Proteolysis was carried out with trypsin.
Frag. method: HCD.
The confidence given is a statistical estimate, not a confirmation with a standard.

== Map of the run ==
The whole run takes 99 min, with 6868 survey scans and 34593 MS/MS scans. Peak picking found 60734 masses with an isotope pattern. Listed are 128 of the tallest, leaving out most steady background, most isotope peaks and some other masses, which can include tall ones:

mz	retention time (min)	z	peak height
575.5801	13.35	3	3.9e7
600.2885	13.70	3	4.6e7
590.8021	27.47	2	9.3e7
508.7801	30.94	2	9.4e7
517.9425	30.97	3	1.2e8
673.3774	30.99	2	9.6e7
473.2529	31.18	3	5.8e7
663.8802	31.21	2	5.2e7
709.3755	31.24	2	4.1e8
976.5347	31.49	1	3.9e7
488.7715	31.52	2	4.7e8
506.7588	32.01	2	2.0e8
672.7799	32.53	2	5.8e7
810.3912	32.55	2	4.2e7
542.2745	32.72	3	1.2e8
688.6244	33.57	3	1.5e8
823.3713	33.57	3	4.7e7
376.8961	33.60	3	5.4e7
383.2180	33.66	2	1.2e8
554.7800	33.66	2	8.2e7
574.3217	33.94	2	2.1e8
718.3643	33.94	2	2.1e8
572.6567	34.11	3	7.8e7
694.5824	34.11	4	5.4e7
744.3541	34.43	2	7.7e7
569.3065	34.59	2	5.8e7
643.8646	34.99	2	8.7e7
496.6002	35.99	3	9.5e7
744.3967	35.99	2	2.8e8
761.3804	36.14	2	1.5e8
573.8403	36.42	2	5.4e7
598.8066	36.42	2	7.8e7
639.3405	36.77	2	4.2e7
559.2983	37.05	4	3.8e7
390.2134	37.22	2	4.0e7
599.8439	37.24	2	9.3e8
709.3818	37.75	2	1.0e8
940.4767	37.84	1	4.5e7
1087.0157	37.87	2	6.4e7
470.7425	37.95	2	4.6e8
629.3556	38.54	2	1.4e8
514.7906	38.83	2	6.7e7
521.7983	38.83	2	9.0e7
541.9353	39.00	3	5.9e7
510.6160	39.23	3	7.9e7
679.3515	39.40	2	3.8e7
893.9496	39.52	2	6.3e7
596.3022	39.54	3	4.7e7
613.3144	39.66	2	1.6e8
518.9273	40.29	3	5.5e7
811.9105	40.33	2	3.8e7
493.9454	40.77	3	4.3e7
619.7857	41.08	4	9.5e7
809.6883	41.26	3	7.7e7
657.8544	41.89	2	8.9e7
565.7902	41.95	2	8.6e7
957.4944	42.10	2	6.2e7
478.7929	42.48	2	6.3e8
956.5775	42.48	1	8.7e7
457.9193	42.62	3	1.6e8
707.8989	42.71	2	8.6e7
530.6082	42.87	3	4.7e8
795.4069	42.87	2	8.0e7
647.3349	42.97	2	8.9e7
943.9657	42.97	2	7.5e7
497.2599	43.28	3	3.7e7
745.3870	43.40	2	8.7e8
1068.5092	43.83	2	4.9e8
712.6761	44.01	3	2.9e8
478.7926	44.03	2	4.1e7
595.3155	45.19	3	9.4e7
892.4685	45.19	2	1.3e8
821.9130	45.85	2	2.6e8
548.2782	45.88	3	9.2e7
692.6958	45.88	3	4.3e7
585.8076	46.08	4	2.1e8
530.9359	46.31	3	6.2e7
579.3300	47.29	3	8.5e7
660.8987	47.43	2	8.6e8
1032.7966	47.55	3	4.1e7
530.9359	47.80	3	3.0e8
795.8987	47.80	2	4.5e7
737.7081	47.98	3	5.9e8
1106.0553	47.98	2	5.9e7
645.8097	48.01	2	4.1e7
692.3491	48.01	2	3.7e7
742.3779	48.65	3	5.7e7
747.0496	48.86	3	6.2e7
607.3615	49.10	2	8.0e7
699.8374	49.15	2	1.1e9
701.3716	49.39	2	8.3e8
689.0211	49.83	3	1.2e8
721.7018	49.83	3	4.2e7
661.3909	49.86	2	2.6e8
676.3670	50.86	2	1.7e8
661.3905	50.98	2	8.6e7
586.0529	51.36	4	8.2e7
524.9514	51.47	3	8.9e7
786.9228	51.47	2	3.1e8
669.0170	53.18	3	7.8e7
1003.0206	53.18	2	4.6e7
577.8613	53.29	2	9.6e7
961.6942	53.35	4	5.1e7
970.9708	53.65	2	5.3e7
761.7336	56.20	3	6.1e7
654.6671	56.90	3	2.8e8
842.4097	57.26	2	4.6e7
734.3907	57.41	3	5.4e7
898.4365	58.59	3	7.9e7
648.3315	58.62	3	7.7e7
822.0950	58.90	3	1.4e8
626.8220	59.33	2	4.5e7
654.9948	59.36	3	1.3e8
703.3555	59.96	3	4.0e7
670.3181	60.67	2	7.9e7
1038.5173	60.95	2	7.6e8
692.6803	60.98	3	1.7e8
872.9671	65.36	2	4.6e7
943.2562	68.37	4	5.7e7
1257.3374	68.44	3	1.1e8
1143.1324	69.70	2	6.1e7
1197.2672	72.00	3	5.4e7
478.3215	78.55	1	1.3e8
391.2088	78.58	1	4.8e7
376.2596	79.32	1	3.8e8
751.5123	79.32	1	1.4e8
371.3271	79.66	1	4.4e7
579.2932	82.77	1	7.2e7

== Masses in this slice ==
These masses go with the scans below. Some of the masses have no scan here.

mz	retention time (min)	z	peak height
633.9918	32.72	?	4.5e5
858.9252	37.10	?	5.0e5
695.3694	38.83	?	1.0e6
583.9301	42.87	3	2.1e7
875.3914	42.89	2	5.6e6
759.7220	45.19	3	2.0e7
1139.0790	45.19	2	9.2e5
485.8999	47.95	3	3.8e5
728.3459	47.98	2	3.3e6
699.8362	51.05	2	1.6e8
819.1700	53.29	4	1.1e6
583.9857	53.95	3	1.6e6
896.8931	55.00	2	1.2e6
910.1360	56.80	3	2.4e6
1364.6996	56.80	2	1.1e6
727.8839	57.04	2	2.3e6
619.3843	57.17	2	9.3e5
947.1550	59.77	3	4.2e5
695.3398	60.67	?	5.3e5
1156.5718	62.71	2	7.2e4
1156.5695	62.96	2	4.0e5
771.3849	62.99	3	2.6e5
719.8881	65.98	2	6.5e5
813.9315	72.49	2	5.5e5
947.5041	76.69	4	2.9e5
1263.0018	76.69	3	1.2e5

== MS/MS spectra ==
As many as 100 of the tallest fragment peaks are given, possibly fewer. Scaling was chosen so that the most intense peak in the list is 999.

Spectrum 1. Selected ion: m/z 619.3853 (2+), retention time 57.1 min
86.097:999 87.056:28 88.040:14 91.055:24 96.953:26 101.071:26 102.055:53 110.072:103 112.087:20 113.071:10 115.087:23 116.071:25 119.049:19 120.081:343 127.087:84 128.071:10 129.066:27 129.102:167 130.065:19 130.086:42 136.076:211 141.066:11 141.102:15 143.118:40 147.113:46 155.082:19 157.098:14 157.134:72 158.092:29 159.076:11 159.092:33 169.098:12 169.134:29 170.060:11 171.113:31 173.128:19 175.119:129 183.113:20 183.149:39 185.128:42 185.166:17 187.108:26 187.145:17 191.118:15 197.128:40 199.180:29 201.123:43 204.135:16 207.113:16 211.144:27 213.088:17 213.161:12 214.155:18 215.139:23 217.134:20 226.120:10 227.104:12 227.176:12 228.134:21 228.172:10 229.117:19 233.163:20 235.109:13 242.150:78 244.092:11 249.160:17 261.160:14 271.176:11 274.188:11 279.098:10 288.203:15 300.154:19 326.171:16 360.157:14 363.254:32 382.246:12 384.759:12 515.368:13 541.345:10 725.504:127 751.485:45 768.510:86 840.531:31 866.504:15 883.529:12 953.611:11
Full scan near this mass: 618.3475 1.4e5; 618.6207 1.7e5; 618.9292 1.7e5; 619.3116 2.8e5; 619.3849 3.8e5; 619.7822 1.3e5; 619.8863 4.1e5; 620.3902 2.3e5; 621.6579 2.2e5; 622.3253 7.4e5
Putative peptide: AGIIDPLK[+43.0058]VIR, 65%
Labelled peaks: immonium L/I at 86.097, immonium D at 88.040, a2+ at 101.071, immonium R-NH3 at 112.087, b2+ at 129.066, y1-NH3+ at 158.092, y1+ at 175.119, a3+ at 214.155, b3+ at 242.150, y2-NH3+ at 271.176, y2+ at 288.203, int(IDP) at 326.171, int(PLK[+43.0058]) at 382.246, y6++ at 384.759, y4-NH3+ at 541.345, y6-NH3+ at 751.485, y6+ at 768.510, y7-NH3+ at 866.504, y7+ at 883.529

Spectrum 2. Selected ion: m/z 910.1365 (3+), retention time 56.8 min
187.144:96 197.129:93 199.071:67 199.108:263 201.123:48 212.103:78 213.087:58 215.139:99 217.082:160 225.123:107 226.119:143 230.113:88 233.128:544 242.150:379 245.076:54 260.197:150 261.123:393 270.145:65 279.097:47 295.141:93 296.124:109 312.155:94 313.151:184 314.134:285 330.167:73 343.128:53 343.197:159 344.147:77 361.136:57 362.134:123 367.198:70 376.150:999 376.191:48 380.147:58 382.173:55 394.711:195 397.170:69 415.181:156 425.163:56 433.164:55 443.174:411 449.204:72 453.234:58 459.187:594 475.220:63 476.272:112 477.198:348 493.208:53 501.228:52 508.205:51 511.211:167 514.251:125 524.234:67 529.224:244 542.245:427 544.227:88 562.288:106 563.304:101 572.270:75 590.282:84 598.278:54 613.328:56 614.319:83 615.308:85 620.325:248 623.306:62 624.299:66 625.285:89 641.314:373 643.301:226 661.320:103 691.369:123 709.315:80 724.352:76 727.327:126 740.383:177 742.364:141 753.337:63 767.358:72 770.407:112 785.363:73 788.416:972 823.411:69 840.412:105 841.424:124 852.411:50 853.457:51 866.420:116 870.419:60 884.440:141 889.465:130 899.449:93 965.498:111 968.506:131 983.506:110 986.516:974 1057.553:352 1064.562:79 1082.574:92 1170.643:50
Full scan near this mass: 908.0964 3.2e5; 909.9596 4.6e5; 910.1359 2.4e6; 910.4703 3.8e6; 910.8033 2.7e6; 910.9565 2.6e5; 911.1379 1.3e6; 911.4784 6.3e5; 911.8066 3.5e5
Putative peptide: IQTPTDEVVVPYDTLAPTPAGSSEIK, 99%
Labelled peaks: b2-NH3+ at 225.123, int(PAG) at 226.119, b2+ at 242.150, y2+ at 260.197, int(APT) at 270.145, int(PTD-H2O) at 296.124, int(DTL-H2O) at 312.155, int(PAGS) at 313.151, int(PTD) at 314.134, int(DTL) at 330.167, b3+ at 343.197, int(DEV) at 344.147, int(GSSE) at 361.136, int(YDT-H2O) at 362.134, int(APTP) at 367.198, int(PYD) at 376.150, int(YDT) at 380.147, y8++ at 394.711, int(TPTD) at 415.181, int(PTDE) at 443.174, int(VPYD) at 475.220, y4+ at 476.272, int(PYDT) at 477.198, int(PAGSSE) at 529.224, int(PTDEV) at 542.245, y5+ at 563.304, int(PYDTL) at 590.282, y6+ at 620.325, int(PTDEVV) at 641.314, int(PYDTLA) at 661.320, y7+ at 691.369, b7-H2O+ at 767.358, y8-H2O+ at 770.407, b7+ at 785.363, y8+ at 788.416, b8-H2O+ at 866.420, b8+ at 884.440, y9+ at 889.465, b9-H2O+ at 965.498, y10-H2O+ at 968.506, b9+ at 983.506, y10+ at 986.516, y11+ at 1057.553, b10-H2O+ at 1064.562, b10+ at 1082.574, y12+ at 1170.643

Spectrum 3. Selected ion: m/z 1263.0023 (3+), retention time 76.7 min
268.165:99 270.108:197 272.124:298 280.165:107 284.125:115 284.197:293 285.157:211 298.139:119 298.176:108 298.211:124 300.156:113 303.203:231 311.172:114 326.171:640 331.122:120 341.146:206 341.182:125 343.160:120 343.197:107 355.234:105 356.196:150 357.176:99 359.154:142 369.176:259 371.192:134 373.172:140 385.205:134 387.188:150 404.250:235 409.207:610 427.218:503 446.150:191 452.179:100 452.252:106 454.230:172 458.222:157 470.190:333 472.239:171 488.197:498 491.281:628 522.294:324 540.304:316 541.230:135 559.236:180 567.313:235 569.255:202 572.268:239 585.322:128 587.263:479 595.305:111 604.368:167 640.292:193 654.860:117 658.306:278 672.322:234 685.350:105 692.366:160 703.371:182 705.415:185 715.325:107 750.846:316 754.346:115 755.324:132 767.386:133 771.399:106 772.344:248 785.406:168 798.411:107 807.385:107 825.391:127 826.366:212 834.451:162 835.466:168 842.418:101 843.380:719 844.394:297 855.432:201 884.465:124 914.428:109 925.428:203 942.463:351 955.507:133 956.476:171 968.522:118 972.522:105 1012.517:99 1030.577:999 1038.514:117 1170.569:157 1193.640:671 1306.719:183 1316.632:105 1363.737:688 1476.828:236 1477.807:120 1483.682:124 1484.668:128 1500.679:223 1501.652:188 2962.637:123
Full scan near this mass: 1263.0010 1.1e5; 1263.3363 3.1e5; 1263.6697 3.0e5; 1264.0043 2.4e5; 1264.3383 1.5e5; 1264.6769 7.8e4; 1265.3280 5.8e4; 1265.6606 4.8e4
Putative peptide: AEATDVANAVLDGSDAILLGAETLIGLYPVETISTVGK, 99%
Labelled peaks: b3+ at 272.124, int(AVL) at 284.197, int(VAN) at 285.157, int(AIL) at 298.211, int(DAI) at 300.156, y3+ at 303.203, int(PVE) at 326.171, int(GSDA) at 331.122, int(LLGA) at 355.234, int(GAET) at 359.154, int(LGAE) at 371.192, b4+ at 373.172, int(VLDG) at 385.205, int(ATDV) at 387.188, y4+ at 404.250, int(PVET) at 427.218, b5-H2O+ at 470.190, b5+ at 488.197, y5+ at 491.281, int(PVETI) at 540.304, b6-H2O+ at 569.255, b6+ at 587.263, y6+ at 604.368, b7-H2O+ at 640.292, b7+ at 658.306, y7+ at 705.415, b8-H2O+ at 754.346, b8-NH3+ at 755.324, b8+ at 772.344, b9-NH3+ at 826.366, y8+ at 834.451, b9+ at 843.380, b10-NH3+ at 925.428, b10+ at 942.463, y10+ at 1030.577, b11-NH3+ at 1038.514, b12+ at 1170.569, y11+ at 1193.640, y12+ at 1306.719, y13+ at 1363.737, y14+ at 1476.828, b16+ at 1500.679

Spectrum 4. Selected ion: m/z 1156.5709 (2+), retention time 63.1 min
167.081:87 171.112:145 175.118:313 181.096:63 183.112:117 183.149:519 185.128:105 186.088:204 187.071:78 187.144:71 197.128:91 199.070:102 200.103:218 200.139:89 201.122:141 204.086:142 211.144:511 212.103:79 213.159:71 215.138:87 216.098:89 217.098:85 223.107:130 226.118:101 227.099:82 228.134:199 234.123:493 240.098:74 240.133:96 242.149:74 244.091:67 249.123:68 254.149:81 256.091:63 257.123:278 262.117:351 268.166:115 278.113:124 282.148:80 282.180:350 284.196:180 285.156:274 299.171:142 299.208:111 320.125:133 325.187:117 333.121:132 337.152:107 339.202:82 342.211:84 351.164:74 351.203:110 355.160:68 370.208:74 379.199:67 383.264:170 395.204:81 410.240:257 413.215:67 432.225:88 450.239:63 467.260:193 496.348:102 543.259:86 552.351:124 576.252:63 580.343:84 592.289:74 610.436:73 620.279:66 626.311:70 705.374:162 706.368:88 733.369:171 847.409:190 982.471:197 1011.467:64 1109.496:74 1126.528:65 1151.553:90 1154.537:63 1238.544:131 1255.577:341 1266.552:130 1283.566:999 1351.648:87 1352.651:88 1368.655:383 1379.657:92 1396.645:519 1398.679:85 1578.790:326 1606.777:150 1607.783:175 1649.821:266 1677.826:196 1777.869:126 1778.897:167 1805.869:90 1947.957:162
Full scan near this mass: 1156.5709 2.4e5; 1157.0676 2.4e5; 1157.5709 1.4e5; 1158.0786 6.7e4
Putative peptide: R[+14.0157]STC[+57.0215]TINYGSELPLAQGINFG, 85%
Labelled peaks: y2+ at 223.107, y3-NH3+ at 320.125, y3+ at 337.152, y4-H2O+ at 432.225, y4+ at 450.239, a5+ at 592.289, b5+ at 620.279, a6+ at 705.374, b6+ at 733.369, b7+ at 847.409, a10+ at 1126.528, b10+ at 1154.537, a11+ at 1255.577, b11-NH3+ at 1266.552, b11+ at 1283.566, a12+ at 1368.655, b12+ at 1396.645, a14+ at 1578.790, b14+ at 1606.777, b14+ M+1 at 1607.783, a15+ at 1649.821, b15+ at 1677.826, b16+ at 1805.869

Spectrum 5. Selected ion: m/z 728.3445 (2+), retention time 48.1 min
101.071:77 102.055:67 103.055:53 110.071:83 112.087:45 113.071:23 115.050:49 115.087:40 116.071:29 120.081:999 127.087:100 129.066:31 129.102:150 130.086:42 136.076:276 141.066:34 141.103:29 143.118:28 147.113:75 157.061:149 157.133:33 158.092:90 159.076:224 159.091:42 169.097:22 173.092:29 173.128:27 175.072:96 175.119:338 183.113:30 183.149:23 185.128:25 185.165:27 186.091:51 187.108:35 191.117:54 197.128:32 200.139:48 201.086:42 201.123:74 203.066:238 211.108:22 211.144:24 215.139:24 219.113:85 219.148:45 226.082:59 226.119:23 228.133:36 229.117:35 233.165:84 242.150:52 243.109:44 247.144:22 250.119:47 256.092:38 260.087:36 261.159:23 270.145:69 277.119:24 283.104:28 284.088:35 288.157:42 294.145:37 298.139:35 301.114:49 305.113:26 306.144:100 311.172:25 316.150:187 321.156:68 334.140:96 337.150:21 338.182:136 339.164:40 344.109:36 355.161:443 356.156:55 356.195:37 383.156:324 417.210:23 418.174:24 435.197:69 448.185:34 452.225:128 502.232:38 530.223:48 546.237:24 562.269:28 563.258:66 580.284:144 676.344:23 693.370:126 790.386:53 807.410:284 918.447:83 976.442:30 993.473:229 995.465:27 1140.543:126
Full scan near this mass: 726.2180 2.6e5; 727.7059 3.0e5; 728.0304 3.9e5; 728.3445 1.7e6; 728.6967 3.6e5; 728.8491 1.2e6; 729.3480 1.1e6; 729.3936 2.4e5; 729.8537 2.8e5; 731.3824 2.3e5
Putative peptide: SDLFE[+57.0215]NLQNYR, 90%
Labelled peaks: immonium Q at 101.071, immonium R-NH3 at 112.087, immonium F at 120.081, immonium Y at 136.076, y1-NH3+ at 158.092, a2+ at 175.072, y1+ at 175.119, int(NL-CO) at 200.139, int(DL-CO) at 201.123, b2+ at 203.066, int(NL) at 228.133, int(DL) at 229.117, int(LF-CO) at 233.165, int(LQ) at 242.150, int(QN) at 243.109, int(LF) at 261.159, int(E[+57.0215]N-H2O) at 283.104, a3+ at 288.157, b3-H2O+ at 298.139, int(E[+57.0215]N) at 301.114, int(FE[+57.0215]-CO) at 306.144, b3+ at 316.150, y2-NH3+ at 321.156, int(FE[+57.0215]) at 334.140, y2+ at 338.182, int(NLQ) at 356.195, y3-NH3+ at 435.197, int(FE[+57.0215]N) at 448.185, y3+ at 452.225, y4-NH3+ at 563.258, y4+ at 580.284, y5-NH3+ at 676.344, y5+ at 693.370, y6-NH3+ at 790.386, y6+ at 807.410, y7-NH3+ at 976.442, y7+ at 993.473, y8+ at 1140.543

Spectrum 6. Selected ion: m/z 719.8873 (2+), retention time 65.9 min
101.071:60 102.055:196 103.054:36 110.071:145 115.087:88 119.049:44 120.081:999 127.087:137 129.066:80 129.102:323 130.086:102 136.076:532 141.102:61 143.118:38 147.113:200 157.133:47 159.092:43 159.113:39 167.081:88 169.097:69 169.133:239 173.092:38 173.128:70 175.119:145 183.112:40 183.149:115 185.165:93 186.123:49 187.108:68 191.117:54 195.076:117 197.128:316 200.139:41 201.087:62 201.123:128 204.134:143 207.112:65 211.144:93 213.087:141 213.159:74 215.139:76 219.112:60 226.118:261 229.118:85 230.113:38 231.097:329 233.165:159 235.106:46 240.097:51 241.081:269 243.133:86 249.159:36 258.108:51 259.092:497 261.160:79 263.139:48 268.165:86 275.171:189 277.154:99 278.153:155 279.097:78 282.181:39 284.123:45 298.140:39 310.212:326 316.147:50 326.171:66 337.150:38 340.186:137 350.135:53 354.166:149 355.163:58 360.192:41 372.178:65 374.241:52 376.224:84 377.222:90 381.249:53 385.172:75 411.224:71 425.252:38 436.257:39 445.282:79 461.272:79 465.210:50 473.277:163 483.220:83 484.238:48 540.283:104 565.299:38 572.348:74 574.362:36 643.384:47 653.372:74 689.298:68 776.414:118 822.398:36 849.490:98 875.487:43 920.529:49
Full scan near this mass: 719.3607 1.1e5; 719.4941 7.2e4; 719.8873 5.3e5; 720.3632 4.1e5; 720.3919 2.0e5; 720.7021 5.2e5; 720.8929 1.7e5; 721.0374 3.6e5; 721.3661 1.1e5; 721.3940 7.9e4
Putative peptide: EELFAPVLYVMK, 99%
Labelled peaks: a1+ at 102.055, immonium F at 120.081, y1-H2O+ at 129.102, y1-NH3+ at 130.086, immonium Y at 136.076, y1+ at 147.113, a2+ at 231.097, b2-H2O+ at 241.081, b2+ at 259.092, int(APV) at 268.165, y2+ at 278.153, int(PVL) at 310.212, b3-H2O+ at 354.166, y3-NH3+ at 360.192, b3+ at 372.178, int(VLY) at 376.224, y3+ at 377.222, int(APVL) at 381.249, y7++ at 425.252, int(PVLY) at 473.277, y4+ at 540.283, int(PVLYV) at 572.348, y5+ at 653.372, y7+ at 849.490, y8+ at 920.529
Probable co-eluting peptide: QEPQPLEAYDLVSDLSVAGK, charge 3, m/z 720.37; its peaks: y2+ at 204.134, b2+ at 258.108, y3+ at 275.171, b3+ at 355.163, y4+ at 374.241, y5+ at 461.272, b4+ at 483.220, y8+ at 776.414, b7+ at 822.398, y9+ at 875.487

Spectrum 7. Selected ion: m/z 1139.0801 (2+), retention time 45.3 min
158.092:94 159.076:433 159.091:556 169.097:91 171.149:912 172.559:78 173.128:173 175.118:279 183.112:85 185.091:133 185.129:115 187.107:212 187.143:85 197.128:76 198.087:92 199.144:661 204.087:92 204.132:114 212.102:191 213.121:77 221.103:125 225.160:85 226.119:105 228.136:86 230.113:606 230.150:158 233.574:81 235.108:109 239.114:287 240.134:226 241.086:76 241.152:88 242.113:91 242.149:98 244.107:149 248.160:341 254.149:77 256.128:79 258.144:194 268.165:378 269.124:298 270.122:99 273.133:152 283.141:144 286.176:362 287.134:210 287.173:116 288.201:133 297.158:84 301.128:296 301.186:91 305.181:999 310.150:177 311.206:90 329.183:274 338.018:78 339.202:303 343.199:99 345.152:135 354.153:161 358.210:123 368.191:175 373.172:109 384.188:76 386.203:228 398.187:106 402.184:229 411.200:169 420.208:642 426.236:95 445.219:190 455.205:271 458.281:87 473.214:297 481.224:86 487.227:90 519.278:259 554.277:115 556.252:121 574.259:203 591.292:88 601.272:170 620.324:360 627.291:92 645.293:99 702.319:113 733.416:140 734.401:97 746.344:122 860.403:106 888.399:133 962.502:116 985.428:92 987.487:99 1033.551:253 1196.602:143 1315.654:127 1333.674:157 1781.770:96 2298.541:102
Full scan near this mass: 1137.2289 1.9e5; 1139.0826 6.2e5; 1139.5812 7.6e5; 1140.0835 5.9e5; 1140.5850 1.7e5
Putative peptide: VVSAAGWTATHYATQLTVDGTK, 95%; or VASVAGWTATHYATQLTVDGTK, 5%
More than one peptide fits the precursor and some of the fragments.
Labelled peaks, taking the likeliest candidate: immonium W at 159.091, a2+ at 171.149, b2+ at 199.144, int(SAA-H2O) at 212.102, int(SAA) at 230.113, y2-H2O+ at 230.150, int(VSA-H2O) at 240.134, y2+ at 248.160, int(VSA) at 258.144, b3-H2O+ at 268.165, b3+ at 286.176, int(SAAG) at 287.134, y3-H2O+ at 287.173, y3+ at 305.181, int(ATH) at 310.150, int(VSAA) at 329.183, b4-H2O+ at 339.202, int(TQL) at 343.199, int(GWT) at 345.152, int(TVDG) at 373.172, int(TATH) at 411.200, y4+ at 420.208, int(ATHY) at 473.214, y5+ at 519.278, y6+ at 620.324, y7+ at 733.416, y19-H2O++ at 987.487, y10+ at 1033.551, y11+ at 1196.602, y12+ at 1333.674

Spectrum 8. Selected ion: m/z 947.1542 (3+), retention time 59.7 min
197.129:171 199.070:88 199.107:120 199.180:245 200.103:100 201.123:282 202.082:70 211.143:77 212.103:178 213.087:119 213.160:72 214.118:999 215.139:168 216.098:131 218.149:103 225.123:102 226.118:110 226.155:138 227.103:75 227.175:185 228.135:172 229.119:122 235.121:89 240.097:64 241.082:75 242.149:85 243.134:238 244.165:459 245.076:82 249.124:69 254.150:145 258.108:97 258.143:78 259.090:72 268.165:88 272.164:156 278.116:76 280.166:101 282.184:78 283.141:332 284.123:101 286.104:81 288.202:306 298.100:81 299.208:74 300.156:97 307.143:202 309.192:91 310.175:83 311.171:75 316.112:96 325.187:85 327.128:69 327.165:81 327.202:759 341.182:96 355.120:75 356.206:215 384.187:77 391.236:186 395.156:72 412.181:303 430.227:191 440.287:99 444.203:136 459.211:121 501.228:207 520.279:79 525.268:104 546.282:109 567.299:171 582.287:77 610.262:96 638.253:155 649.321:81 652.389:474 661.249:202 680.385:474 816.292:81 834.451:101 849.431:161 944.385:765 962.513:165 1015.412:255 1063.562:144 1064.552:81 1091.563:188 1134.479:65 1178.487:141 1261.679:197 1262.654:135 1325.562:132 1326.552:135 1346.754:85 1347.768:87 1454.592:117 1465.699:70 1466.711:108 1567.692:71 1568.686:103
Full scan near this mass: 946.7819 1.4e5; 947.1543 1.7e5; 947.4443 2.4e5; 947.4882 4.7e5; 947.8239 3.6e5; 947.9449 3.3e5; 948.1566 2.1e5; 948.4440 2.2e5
Putative peptide: AQRPNIPGQELGITSDEALSLEEFPK, 99%
Labelled peaks: b2+ at 200.103, y2-H2O+ at 226.155, y2+ at 244.165, b3+ at 356.206, y3+ at 391.236, y4+ at 520.279, b10++ at 546.282, b5+ at 567.299, y5+ at 649.321, a6+ at 652.389, b6+ at 680.385, b8+ at 834.451, y7+ at 849.431, b9+ at 962.513, a10+ at 1063.562, b10+ at 1091.563, b12+ at 1261.679, y13+ at 1465.699, y13+ M+1 at 1466.711

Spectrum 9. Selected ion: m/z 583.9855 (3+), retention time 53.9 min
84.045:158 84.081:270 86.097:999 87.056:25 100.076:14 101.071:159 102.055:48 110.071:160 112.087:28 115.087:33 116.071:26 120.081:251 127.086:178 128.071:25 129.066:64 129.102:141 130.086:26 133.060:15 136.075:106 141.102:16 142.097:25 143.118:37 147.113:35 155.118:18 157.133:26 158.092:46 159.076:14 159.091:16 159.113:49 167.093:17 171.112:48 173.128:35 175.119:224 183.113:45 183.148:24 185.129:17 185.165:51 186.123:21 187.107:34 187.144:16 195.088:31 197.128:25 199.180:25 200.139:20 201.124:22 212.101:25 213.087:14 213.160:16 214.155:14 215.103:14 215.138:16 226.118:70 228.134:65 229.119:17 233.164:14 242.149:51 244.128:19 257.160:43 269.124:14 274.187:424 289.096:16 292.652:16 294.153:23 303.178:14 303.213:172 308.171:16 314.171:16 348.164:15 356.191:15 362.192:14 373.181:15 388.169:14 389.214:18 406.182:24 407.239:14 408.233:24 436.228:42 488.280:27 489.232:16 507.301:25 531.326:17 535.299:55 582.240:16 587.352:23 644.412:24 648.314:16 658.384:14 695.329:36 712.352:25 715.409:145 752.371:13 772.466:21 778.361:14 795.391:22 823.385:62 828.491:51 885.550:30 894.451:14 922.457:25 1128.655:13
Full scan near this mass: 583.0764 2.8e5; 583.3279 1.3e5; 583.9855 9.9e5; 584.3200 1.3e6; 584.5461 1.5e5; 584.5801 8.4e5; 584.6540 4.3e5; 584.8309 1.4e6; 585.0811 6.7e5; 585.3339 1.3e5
Putative peptide: GAIGHVC[+57.0215]QVIGAVVDVR, 99%
Labelled peaks: immonium Q-NH3 at 84.045, immonium L/I at 86.097, a2+ at 101.071, immonium H at 110.071, immonium R-NH3 at 112.087, b2+ at 129.066, int(IG-CO) at 143.118, int(AI-CO) at 157.133, y1-NH3+ at 158.092, int(GH-CO) at 167.093, int(IG) at 171.112, y1+ at 175.119, int(AI) at 185.129, int(VI-CO) at 185.165, int(VD-CO) at 187.107, int(GH) at 195.088, int(QV-CO) at 200.139, int(VI) at 213.160, a3+ at 214.155, int(VD) at 215.103, int(QV) at 228.134, b3+ at 242.149, y2-NH3+ at 257.160, y2+ at 274.187, int(C[+57.0215]Q) at 289.096, int(GHV) at 294.153, int(IGH) at 308.171, int(VVD) at 314.171, b7++ at 348.164, y3+ at 389.214, int(IGHV) at 407.239, a5+ at 408.233, b5+ at 436.228, y4+ at 488.280, a6+ at 507.301, b6+ at 535.299, y5+ at 587.352, y6+ at 658.384, b7+ at 695.329, y7+ at 715.409, a8+ at 795.391, b8+ at 823.385, y8+ at 828.491, b9+ at 922.457

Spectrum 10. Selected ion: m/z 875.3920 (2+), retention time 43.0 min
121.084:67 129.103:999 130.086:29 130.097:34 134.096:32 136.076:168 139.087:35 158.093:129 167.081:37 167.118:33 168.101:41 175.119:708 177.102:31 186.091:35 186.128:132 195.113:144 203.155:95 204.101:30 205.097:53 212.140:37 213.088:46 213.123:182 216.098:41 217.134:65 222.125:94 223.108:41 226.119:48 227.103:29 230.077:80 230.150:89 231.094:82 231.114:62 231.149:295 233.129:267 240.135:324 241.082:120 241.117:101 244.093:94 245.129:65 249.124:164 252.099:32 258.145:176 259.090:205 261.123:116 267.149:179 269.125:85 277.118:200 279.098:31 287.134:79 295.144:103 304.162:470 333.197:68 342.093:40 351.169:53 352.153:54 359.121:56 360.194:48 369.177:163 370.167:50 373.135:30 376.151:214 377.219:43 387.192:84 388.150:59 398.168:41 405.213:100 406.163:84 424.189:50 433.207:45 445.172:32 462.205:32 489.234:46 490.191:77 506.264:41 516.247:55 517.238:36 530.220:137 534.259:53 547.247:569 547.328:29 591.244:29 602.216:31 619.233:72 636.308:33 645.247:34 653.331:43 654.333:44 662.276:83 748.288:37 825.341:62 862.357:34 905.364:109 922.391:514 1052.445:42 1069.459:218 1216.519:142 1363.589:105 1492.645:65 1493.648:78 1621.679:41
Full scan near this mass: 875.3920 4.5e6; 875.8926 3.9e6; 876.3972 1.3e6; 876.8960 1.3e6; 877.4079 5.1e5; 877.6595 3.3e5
Putative peptide: KEEFFFPYDNEER, 99%
Labelled peaks: immonium Y at 136.076, y1-NH3+ at 158.093, y1+ at 175.119, int(NE-CO) at 216.098, int(FP-CO) at 217.134, int(DN) at 230.077, a2+ at 230.150, int(PY-CO) at 233.129, b2-H2O+ at 240.135, b2-NH3+ at 241.117, int(NE) at 244.093, int(FP) at 245.129, int(EF-CO) at 249.124, b2+ at 258.145, int(PY) at 261.123, int(FF-CO) at 267.149, int(EF) at 277.118, int(YD) at 279.098, y2-NH3+ at 287.134, int(FF) at 295.144, y2+ at 304.162, int(DNE) at 359.121, b3-H2O+ at 369.177, b3-NH3+ at 370.167, int(NEE) at 373.135, int(PYD) at 376.151, b3+ at 387.192, int(EEF-H2O) at 388.150, int(EEF) at 406.163, int(EFF) at 424.189, y3+ at 433.207, int(PYDN) at 490.191, a4+ at 506.264, b4-H2O+ at 516.247, b4-NH3+ at 517.238, y4-NH3+ at 530.220, b4+ at 534.259, y4+ at 547.247, int(PYDNE) at 619.233, y5-NH3+ at 645.247, y5+ at 662.276, y6+ at 825.341, y7-NH3+ at 905.364, y7+ at 922.391, y8-NH3+ at 1052.445, y8+ at 1069.459, y9+ at 1216.519, y10+ at 1363.589, y11+ at 1492.645, y11+ M+1 at 1493.648, y12+ at 1621.679

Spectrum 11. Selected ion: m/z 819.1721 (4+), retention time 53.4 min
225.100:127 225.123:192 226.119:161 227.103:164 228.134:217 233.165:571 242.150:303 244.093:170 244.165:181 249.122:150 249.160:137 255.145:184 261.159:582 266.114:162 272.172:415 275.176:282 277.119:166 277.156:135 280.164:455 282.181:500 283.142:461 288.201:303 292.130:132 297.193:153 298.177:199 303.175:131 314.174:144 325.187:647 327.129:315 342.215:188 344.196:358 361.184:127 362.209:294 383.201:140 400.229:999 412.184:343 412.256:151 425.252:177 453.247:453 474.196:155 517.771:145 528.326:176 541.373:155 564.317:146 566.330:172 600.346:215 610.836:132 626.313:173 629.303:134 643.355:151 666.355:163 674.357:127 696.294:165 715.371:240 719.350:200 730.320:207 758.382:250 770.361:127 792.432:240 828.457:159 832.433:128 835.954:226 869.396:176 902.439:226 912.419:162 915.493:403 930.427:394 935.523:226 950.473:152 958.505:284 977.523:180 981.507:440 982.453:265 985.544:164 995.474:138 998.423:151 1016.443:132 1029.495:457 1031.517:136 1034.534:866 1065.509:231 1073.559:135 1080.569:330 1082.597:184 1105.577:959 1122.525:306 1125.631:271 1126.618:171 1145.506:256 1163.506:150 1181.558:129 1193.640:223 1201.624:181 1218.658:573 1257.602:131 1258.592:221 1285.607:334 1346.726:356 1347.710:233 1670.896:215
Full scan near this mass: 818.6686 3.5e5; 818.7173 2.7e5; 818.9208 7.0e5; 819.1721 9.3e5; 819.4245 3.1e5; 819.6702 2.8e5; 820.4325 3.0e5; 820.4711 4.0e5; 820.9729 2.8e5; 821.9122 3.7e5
Putative peptide: VSLYQDSHVPDNFVPNIQLAGGQTYKPQR selected as M+2, 90%
Labelled peaks: int(LAG) at 242.150, b3-H2O+ at 282.181, y2+ at 303.175, int(PNI) at 325.187, int(PDN) at 327.129, int(FVP) at 344.196, int(NFV) at 361.184, y3-NH3+ at 383.201, y3+ at 400.229, int(PNIQ) at 453.247, int(PDNF) at 474.196, y9++ at 517.771, y4+ at 528.326, int(PNIQL) at 566.330, y5-NH3+ at 674.357, y6+ at 792.432, y15++ at 835.954, a8+ at 902.439, b8-H2O+ at 912.419, b8+ at 930.427, y8+ at 977.523, b9+ at 1029.495, y9+ at 1034.534, y19++ at 1073.559, y10+ at 1105.577, y11-NH3+ at 1201.624, y11+ at 1218.658, y12+ at 1346.726, y15+ at 1670.896

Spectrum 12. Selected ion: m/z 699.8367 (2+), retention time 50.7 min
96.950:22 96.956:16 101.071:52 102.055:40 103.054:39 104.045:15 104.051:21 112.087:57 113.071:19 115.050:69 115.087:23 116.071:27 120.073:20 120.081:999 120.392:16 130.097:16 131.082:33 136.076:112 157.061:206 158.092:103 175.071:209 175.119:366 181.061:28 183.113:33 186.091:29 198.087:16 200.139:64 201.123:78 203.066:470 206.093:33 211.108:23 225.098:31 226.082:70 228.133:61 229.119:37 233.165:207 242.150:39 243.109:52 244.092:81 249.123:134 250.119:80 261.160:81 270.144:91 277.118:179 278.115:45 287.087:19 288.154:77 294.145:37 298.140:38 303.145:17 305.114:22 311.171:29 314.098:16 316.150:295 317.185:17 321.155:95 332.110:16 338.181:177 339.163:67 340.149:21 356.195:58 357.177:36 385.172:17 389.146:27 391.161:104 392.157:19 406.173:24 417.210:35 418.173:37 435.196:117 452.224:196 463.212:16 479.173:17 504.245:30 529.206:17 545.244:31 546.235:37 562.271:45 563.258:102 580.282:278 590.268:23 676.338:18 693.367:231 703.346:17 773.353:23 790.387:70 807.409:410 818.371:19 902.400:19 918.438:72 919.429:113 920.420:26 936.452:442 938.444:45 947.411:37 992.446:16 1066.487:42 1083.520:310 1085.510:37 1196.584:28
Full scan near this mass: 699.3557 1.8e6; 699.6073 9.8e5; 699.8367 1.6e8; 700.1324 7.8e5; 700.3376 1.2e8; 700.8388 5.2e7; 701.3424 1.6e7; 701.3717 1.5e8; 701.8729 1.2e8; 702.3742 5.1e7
Against scan 5, this peptide measures about 57.02 Da lighter. The peaks in common include scan 5's b2+, b3+, y1+, y2+, y3+, y4+, y5+ and y6+. Shifted by that mass: scan 5's y7+ to 936.452, y8+ to 1083.520.
Putative peptide: SDLFENLQNYR, 99%
Labelled peaks: immonium Q at 101.071, immonium E at 102.055, immonium R-NH3 at 112.087, immonium F at 120.081, immonium Y at 136.076, y1-NH3+ at 158.092, a2+ at 175.071, y1+ at 175.119, int(NL-CO) at 200.139, int(DL-CO) at 201.123, b2+ at 203.066, int(EN-H2O) at 226.082, int(NL) at 228.133, int(DL) at 229.119, int(LF-CO) at 233.165, int(LQ) at 242.150, int(QN) at 243.109, int(EN) at 244.092, int(FE-CO) at 249.123, int(NY-CO) at 250.119, int(LF) at 261.160, int(FE) at 277.118, int(NY) at 278.115, a3+ at 288.154, b3-H2O+ at 298.140, b3+ at 316.150, y2-NH3+ at 321.155, y2+ at 338.181, int(ENL-H2O) at 339.163, int(NLQ) at 356.195, int(ENL) at 357.177, int(FEN) at 391.161, int(QNY) at 406.173, y3-NH3+ at 435.196, y3+ at 452.224, int(LFEN) at 504.245, y4-H2O+ at 562.271, y4-NH3+ at 563.258, y4+ at 580.282, y5-NH3+ at 676.338, y5+ at 693.367, y6-NH3+ at 790.387, y6+ at 807.409, y7-H2O+ at 918.438, y7-NH3+ at 919.429, y7+ at 936.452, y8-NH3+ at 1066.487, y8+ at 1083.520

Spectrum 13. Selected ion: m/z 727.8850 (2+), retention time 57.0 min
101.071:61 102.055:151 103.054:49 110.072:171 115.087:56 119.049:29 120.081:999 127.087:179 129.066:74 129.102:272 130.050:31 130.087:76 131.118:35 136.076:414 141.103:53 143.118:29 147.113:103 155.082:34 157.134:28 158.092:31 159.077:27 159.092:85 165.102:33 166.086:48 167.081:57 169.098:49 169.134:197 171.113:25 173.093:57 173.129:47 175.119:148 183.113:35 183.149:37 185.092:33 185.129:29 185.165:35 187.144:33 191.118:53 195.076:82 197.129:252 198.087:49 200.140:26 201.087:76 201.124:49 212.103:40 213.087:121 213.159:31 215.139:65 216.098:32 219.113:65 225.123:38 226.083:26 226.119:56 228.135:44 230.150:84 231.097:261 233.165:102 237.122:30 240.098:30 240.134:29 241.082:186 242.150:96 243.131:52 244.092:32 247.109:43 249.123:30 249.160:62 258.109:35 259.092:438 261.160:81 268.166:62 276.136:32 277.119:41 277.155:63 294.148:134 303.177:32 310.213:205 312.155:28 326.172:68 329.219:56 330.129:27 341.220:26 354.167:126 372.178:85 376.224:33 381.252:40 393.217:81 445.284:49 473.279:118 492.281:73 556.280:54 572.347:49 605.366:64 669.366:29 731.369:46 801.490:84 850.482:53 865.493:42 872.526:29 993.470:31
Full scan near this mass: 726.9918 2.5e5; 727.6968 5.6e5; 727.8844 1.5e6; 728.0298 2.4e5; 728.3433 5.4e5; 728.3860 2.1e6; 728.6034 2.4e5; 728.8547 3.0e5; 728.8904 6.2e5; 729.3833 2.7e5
Against scan 6, the neutral mass is about 16.00 Da heavier. Recurring here: scan 6's b2+, b3+ and y1+. Shifted by that mass: scan 6's y2+ to 294.148, y3+ to 393.217, y4+ to 556.280, y5+ to 669.366, y7+ to 865.493.
Putative peptide: EELFAPVLYVM[+15.9949]K, 99%
Labelled peaks: a1+ at 102.055, immonium F at 120.081, y1-H2O+ at 129.102, y1-NH3+ at 130.087, immonium Y at 136.076, y1+ at 147.113, y2-CH4SO+ at 230.150, a2+ at 231.097, b2-H2O+ at 241.082, b2+ at 259.092, int(APV) at 268.166, y2-H2O+ at 276.136, y2-NH3+ at 277.119, y2+ at 294.148, int(PVL) at 310.213, y3-CH4SO+ at 329.219, b3-H2O+ at 354.167, b3+ at 372.178, int(VLY) at 376.224, int(APVL) at 381.252, y3+ at 393.217, int(PVLY) at 473.279, y4-CH4SO+ at 492.281, y4+ at 556.280, int(PVLYV) at 572.347, y5-CH4SO+ at 605.366, y5+ at 669.366, y7-CH4SO+ at 801.490, y7+ at 865.493, y8-CH4SO+ at 872.526

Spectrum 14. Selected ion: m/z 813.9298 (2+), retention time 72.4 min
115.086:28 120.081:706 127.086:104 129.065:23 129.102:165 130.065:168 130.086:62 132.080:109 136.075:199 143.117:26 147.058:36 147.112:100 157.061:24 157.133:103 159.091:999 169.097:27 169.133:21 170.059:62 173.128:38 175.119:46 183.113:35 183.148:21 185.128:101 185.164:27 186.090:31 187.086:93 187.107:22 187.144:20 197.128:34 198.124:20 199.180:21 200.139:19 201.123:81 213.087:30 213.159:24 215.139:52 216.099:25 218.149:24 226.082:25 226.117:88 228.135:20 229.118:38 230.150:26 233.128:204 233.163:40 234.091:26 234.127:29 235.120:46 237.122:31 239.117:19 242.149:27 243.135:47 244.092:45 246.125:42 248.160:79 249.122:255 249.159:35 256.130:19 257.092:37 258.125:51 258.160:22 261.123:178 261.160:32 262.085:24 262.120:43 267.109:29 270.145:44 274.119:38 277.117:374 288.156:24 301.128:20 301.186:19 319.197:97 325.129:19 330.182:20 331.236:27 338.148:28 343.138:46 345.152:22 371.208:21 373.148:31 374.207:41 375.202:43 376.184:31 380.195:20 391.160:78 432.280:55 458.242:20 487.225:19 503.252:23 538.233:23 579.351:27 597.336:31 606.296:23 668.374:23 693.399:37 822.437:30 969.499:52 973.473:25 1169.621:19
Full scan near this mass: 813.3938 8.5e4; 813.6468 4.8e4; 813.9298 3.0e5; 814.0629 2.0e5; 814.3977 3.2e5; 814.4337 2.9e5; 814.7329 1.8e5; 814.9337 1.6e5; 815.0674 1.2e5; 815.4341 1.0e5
Putative peptide: LAWSSLFENFLATK, 99%
Labelled peaks: immonium F at 120.081, y1-H2O+ at 129.102, y1-NH3+ at 130.086, y1+ at 147.112, a2+ at 157.133, immonium W at 159.091, b2+ at 185.128, y2-H2O+ at 230.150, y2+ at 248.160, int(SSL-H2O) at 270.145, int(SSL) at 288.156, y3-H2O+ at 301.186, y3+ at 319.197, int(AWS) at 345.152, b3+ at 371.208, int(FEN-H2O) at 373.148, int(NFL) at 375.202, int(FEN) at 391.160, y4+ at 432.280, b4+ at 458.242, int(FENF) at 538.233, y5+ at 579.351, y6+ at 693.399, y7+ at 822.437, y8+ at 969.499, y10+ at 1169.621
Probable co-eluting peptide: FEVWPYLETYTEDVAHELAK, charge 3, m/z 814.06; its peaks: y2+ at 218.149, b2+ at 277.117, y3+ at 331.236, b3+ at 376.184, y5+ at 597.336, y6+ at 668.374

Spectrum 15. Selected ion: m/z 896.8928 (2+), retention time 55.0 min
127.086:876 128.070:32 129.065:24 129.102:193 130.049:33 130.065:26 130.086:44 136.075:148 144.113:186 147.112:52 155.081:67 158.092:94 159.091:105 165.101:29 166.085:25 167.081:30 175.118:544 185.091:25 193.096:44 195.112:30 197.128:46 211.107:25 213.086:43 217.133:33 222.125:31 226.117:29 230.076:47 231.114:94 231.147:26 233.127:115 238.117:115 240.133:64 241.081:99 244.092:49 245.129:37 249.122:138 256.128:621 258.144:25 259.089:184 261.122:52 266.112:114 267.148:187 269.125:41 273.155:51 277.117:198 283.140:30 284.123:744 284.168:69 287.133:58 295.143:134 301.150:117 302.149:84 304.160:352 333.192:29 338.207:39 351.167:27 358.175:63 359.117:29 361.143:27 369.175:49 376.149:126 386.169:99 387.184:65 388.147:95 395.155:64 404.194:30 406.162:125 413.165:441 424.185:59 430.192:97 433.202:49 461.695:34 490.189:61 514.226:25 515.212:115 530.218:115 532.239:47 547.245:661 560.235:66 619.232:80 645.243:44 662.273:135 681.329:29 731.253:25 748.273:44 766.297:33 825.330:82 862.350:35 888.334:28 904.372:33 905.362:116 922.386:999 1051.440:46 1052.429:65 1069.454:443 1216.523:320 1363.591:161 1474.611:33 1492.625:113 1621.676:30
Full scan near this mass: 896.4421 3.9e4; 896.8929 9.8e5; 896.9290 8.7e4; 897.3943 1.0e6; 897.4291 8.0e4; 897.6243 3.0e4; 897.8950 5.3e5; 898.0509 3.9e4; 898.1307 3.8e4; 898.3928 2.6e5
Against scan 10, the neutral mass is about 43.00 Da heavier. Shared peaks include that scan's y5+, y6+, y7+, y8+, y9+, y10+, y11+ and y12+. Moved by the same mass: scan 10's b2+ to 301.150, b3+ to 430.192.
Putative peptide: [+43.0058]-KEEFFFPYDNEER, 60%; or K[+43.0058]EEFFFPYDNEER, 30%
The peaks do not settle the modification site.
Labelled peaks, taking the likeliest candidate: immonium Y at 136.075, a1+ at 144.113, y1-NH3+ at 158.092, y1+ at 175.118, int(FP-CO) at 217.133, int(DN) at 230.076, int(PY-CO) at 233.127, int(EE-H2O) at 241.081, int(NE) at 244.092, int(FP) at 245.129, int(EF-CO) at 249.122, int(EE) at 259.089, int(PY) at 261.122, int(FF-CO) at 267.148, a2+ at 273.155, int(EF) at 277.117, b2-H2O+ at 283.140, b2-NH3+ at 284.123, y2-NH3+ at 287.133, int(FF) at 295.143, b2+ at 301.150, y2+ at 304.160, int(DNE) at 359.117, int(PYD) at 376.149, int(EEF-H2O) at 388.147, int(EEF) at 406.162, int(EFF) at 424.185, b3+ at 430.192, y3+ at 433.202, y7++ at 461.695, int(PYDN) at 490.189, y4-NH3+ at 530.218, y4+ at 547.245, b4-NH3+ at 560.235, int(PYDNE) at 619.232, y5-NH3+ at 645.243, y5+ at 662.273, int(PYDNEE) at 748.273, y6+ at 825.330, y7-H2O+ at 904.372, y7-NH3+ at 905.362, y7+ at 922.386, y8-H2O+ at 1051.440, y8-NH3+ at 1052.429, y8+ at 1069.454, y9+ at 1216.523, y10+ at 1363.591, y11-H2O+ at 1474.611, y11+ at 1492.625, y12+ at 1621.676

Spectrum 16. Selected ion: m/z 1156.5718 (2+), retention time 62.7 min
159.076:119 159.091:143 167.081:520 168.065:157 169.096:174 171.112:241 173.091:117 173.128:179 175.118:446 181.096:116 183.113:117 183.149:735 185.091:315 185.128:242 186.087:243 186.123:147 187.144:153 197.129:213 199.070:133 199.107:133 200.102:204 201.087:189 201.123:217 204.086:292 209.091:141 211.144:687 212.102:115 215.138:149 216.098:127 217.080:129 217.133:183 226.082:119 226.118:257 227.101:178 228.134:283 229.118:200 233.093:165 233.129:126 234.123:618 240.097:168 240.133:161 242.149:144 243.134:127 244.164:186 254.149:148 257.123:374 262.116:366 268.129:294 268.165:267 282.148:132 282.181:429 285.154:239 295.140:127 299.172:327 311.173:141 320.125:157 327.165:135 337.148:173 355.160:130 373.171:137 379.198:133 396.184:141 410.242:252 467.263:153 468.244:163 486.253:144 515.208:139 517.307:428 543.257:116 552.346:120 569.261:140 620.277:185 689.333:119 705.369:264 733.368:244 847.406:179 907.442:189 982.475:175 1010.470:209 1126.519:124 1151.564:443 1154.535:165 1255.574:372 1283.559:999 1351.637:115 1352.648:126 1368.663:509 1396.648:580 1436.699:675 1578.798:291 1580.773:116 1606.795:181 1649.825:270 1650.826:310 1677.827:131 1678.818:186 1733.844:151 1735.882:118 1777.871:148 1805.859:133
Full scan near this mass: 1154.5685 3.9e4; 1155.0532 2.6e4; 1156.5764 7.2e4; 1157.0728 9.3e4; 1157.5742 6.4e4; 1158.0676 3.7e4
The same precursor as scan 4 and at about the same time. The peaks in common include scan 4's b7+, b10+, b11+, b12+, b14+, b15+, b16+ and y3+.
Putative peptide: R[+14.0157]STC[+57.0215]TINYGSELPLAQGINFG, 85%
Labelled peaks: y3-NH3+ at 320.125, y3+ at 337.148, b10-NH3++ at 569.261, b5+ at 620.277, y7-NH3+ at 689.333, a6+ at 705.369, b6+ at 733.368, b7+ at 847.406, a8+ at 982.475, b8+ at 1010.470, b10+ at 1154.535, a11+ at 1255.574, b11+ at 1283.559, b12+ at 1396.648, a14+ at 1578.798, b14+ at 1606.795, a15+ at 1649.825, a15+ M+1 at 1650.826, b15+ at 1677.827, b15+ M+1 at 1678.818, b16+ at 1805.859

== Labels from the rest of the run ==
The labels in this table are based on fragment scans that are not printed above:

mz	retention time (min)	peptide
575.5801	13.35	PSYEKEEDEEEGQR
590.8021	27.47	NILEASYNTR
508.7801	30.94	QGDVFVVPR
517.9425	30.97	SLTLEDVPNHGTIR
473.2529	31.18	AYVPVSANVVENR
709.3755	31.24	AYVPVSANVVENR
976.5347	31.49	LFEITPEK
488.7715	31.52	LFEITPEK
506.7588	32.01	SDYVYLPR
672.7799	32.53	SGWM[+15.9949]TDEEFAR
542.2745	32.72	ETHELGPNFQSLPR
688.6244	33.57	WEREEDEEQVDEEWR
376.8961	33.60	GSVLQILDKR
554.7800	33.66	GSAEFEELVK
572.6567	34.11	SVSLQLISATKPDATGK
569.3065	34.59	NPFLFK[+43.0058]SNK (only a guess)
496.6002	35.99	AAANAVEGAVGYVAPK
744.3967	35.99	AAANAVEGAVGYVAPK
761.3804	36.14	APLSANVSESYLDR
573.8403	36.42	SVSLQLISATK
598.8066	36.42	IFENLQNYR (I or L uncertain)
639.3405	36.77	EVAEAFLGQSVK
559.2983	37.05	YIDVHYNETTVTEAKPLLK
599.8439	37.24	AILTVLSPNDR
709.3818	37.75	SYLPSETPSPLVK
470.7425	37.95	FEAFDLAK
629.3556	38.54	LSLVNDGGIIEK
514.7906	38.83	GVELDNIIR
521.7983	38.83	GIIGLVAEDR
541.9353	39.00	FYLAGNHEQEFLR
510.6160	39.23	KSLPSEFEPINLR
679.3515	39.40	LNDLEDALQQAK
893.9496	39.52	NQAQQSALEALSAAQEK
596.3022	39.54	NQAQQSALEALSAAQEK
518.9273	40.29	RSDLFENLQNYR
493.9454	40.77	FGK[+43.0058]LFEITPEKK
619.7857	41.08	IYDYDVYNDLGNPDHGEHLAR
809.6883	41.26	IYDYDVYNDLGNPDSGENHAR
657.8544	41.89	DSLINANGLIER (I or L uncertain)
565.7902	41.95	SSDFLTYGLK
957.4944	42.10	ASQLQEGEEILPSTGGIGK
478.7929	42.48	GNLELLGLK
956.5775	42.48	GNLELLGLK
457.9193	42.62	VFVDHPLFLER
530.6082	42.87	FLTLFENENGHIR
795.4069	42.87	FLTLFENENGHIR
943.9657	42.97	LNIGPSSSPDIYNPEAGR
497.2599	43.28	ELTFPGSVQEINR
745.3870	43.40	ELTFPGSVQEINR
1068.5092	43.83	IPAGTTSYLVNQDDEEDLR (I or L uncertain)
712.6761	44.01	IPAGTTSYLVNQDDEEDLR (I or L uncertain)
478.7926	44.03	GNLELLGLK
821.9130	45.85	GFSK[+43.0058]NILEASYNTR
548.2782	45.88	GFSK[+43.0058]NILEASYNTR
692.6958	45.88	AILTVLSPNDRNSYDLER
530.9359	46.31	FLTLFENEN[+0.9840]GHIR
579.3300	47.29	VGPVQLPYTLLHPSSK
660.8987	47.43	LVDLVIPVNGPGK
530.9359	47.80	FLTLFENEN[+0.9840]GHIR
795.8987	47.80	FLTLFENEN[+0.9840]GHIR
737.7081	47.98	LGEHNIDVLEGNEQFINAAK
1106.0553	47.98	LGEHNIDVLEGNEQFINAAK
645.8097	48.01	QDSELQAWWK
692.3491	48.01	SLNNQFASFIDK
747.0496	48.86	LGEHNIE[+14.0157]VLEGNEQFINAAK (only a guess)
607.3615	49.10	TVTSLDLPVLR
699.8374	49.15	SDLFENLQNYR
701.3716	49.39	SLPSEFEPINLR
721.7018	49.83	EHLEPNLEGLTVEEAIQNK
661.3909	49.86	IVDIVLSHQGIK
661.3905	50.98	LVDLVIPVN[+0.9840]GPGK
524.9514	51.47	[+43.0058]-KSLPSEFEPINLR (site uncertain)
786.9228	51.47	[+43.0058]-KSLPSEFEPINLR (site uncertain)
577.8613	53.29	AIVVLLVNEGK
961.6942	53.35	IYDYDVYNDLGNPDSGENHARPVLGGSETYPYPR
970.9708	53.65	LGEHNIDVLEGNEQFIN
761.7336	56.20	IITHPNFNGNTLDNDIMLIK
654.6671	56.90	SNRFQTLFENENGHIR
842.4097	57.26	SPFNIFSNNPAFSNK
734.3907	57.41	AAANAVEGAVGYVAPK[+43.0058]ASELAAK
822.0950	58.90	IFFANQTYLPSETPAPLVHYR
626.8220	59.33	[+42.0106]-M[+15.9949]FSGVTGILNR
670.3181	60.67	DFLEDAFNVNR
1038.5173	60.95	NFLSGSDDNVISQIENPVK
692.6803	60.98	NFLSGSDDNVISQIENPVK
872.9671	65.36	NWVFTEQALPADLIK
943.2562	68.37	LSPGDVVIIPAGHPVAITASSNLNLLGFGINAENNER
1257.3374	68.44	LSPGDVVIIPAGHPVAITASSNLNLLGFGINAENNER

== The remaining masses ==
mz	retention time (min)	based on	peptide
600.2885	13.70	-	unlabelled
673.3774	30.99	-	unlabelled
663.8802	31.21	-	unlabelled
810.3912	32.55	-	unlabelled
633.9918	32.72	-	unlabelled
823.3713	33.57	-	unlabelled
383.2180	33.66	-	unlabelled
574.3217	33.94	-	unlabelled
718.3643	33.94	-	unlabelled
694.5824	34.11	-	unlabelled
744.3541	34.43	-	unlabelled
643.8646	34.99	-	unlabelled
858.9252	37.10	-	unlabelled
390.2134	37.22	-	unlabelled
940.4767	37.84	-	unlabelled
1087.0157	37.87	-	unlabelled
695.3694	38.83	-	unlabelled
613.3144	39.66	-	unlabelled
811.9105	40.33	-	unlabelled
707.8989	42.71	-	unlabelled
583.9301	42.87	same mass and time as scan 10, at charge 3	KEEFFFPYDNEER
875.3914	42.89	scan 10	KEEFFFPYDNEER
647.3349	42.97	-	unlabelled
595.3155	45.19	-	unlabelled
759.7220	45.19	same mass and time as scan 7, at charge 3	VVSAAGWTATHYATQLTVDGTK
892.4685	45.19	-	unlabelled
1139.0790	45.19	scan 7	VVSAAGWTATHYATQLTVDGTK
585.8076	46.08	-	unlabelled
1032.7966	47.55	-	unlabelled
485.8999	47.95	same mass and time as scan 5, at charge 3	SDLFE[+57.0215]NLQNYR
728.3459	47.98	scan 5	SDLFE[+57.0215]NLQNYR
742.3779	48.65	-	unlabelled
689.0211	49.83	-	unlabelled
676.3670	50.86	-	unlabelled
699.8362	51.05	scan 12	SDLFENLQNYR
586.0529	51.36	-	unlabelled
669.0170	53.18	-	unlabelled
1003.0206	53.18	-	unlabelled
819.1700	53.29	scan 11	VSLYQDSHVPDNFVPNIQLAGGQTYKPQR selected as M+2
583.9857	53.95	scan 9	GAIGHVC[+57.0215]QVIGAVVDVR
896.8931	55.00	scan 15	[+43.0058]-KEEFFFPYDNEER (site uncertain)
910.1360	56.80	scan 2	IQTPTDEVVVPYDTLAPTPAGSSEIK
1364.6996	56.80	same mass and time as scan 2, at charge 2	IQTPTDEVVVPYDTLAPTPAGSSEIK
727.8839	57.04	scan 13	EELFAPVLYVM[+15.9949]K
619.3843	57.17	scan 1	AGIIDPLK[+43.0058]VIR (uncertain)
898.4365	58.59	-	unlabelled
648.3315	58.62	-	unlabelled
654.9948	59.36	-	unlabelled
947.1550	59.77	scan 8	AQRPNIPGQELGITSDEALSLEEFPK
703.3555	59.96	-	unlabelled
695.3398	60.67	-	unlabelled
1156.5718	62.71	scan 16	R[+14.0157]STC[+57.0215]TINYGSELPLAQGINFG
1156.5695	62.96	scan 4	R[+14.0157]STC[+57.0215]TINYGSELPLAQGINFG
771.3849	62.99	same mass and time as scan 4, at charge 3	R[+14.0157]STC[+57.0215]TINYGSELPLAQGINFG
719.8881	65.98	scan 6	EELFAPVLYVMK
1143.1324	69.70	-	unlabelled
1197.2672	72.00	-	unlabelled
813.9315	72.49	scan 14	LAWSSLFENFLATK
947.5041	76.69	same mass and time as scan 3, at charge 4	AEATDVANAVLDGSDAILLGAETLIGLYPVETISTVGK
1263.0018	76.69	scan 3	AEATDVANAVLDGSDAILLGAETLIGLYPVETISTVGK
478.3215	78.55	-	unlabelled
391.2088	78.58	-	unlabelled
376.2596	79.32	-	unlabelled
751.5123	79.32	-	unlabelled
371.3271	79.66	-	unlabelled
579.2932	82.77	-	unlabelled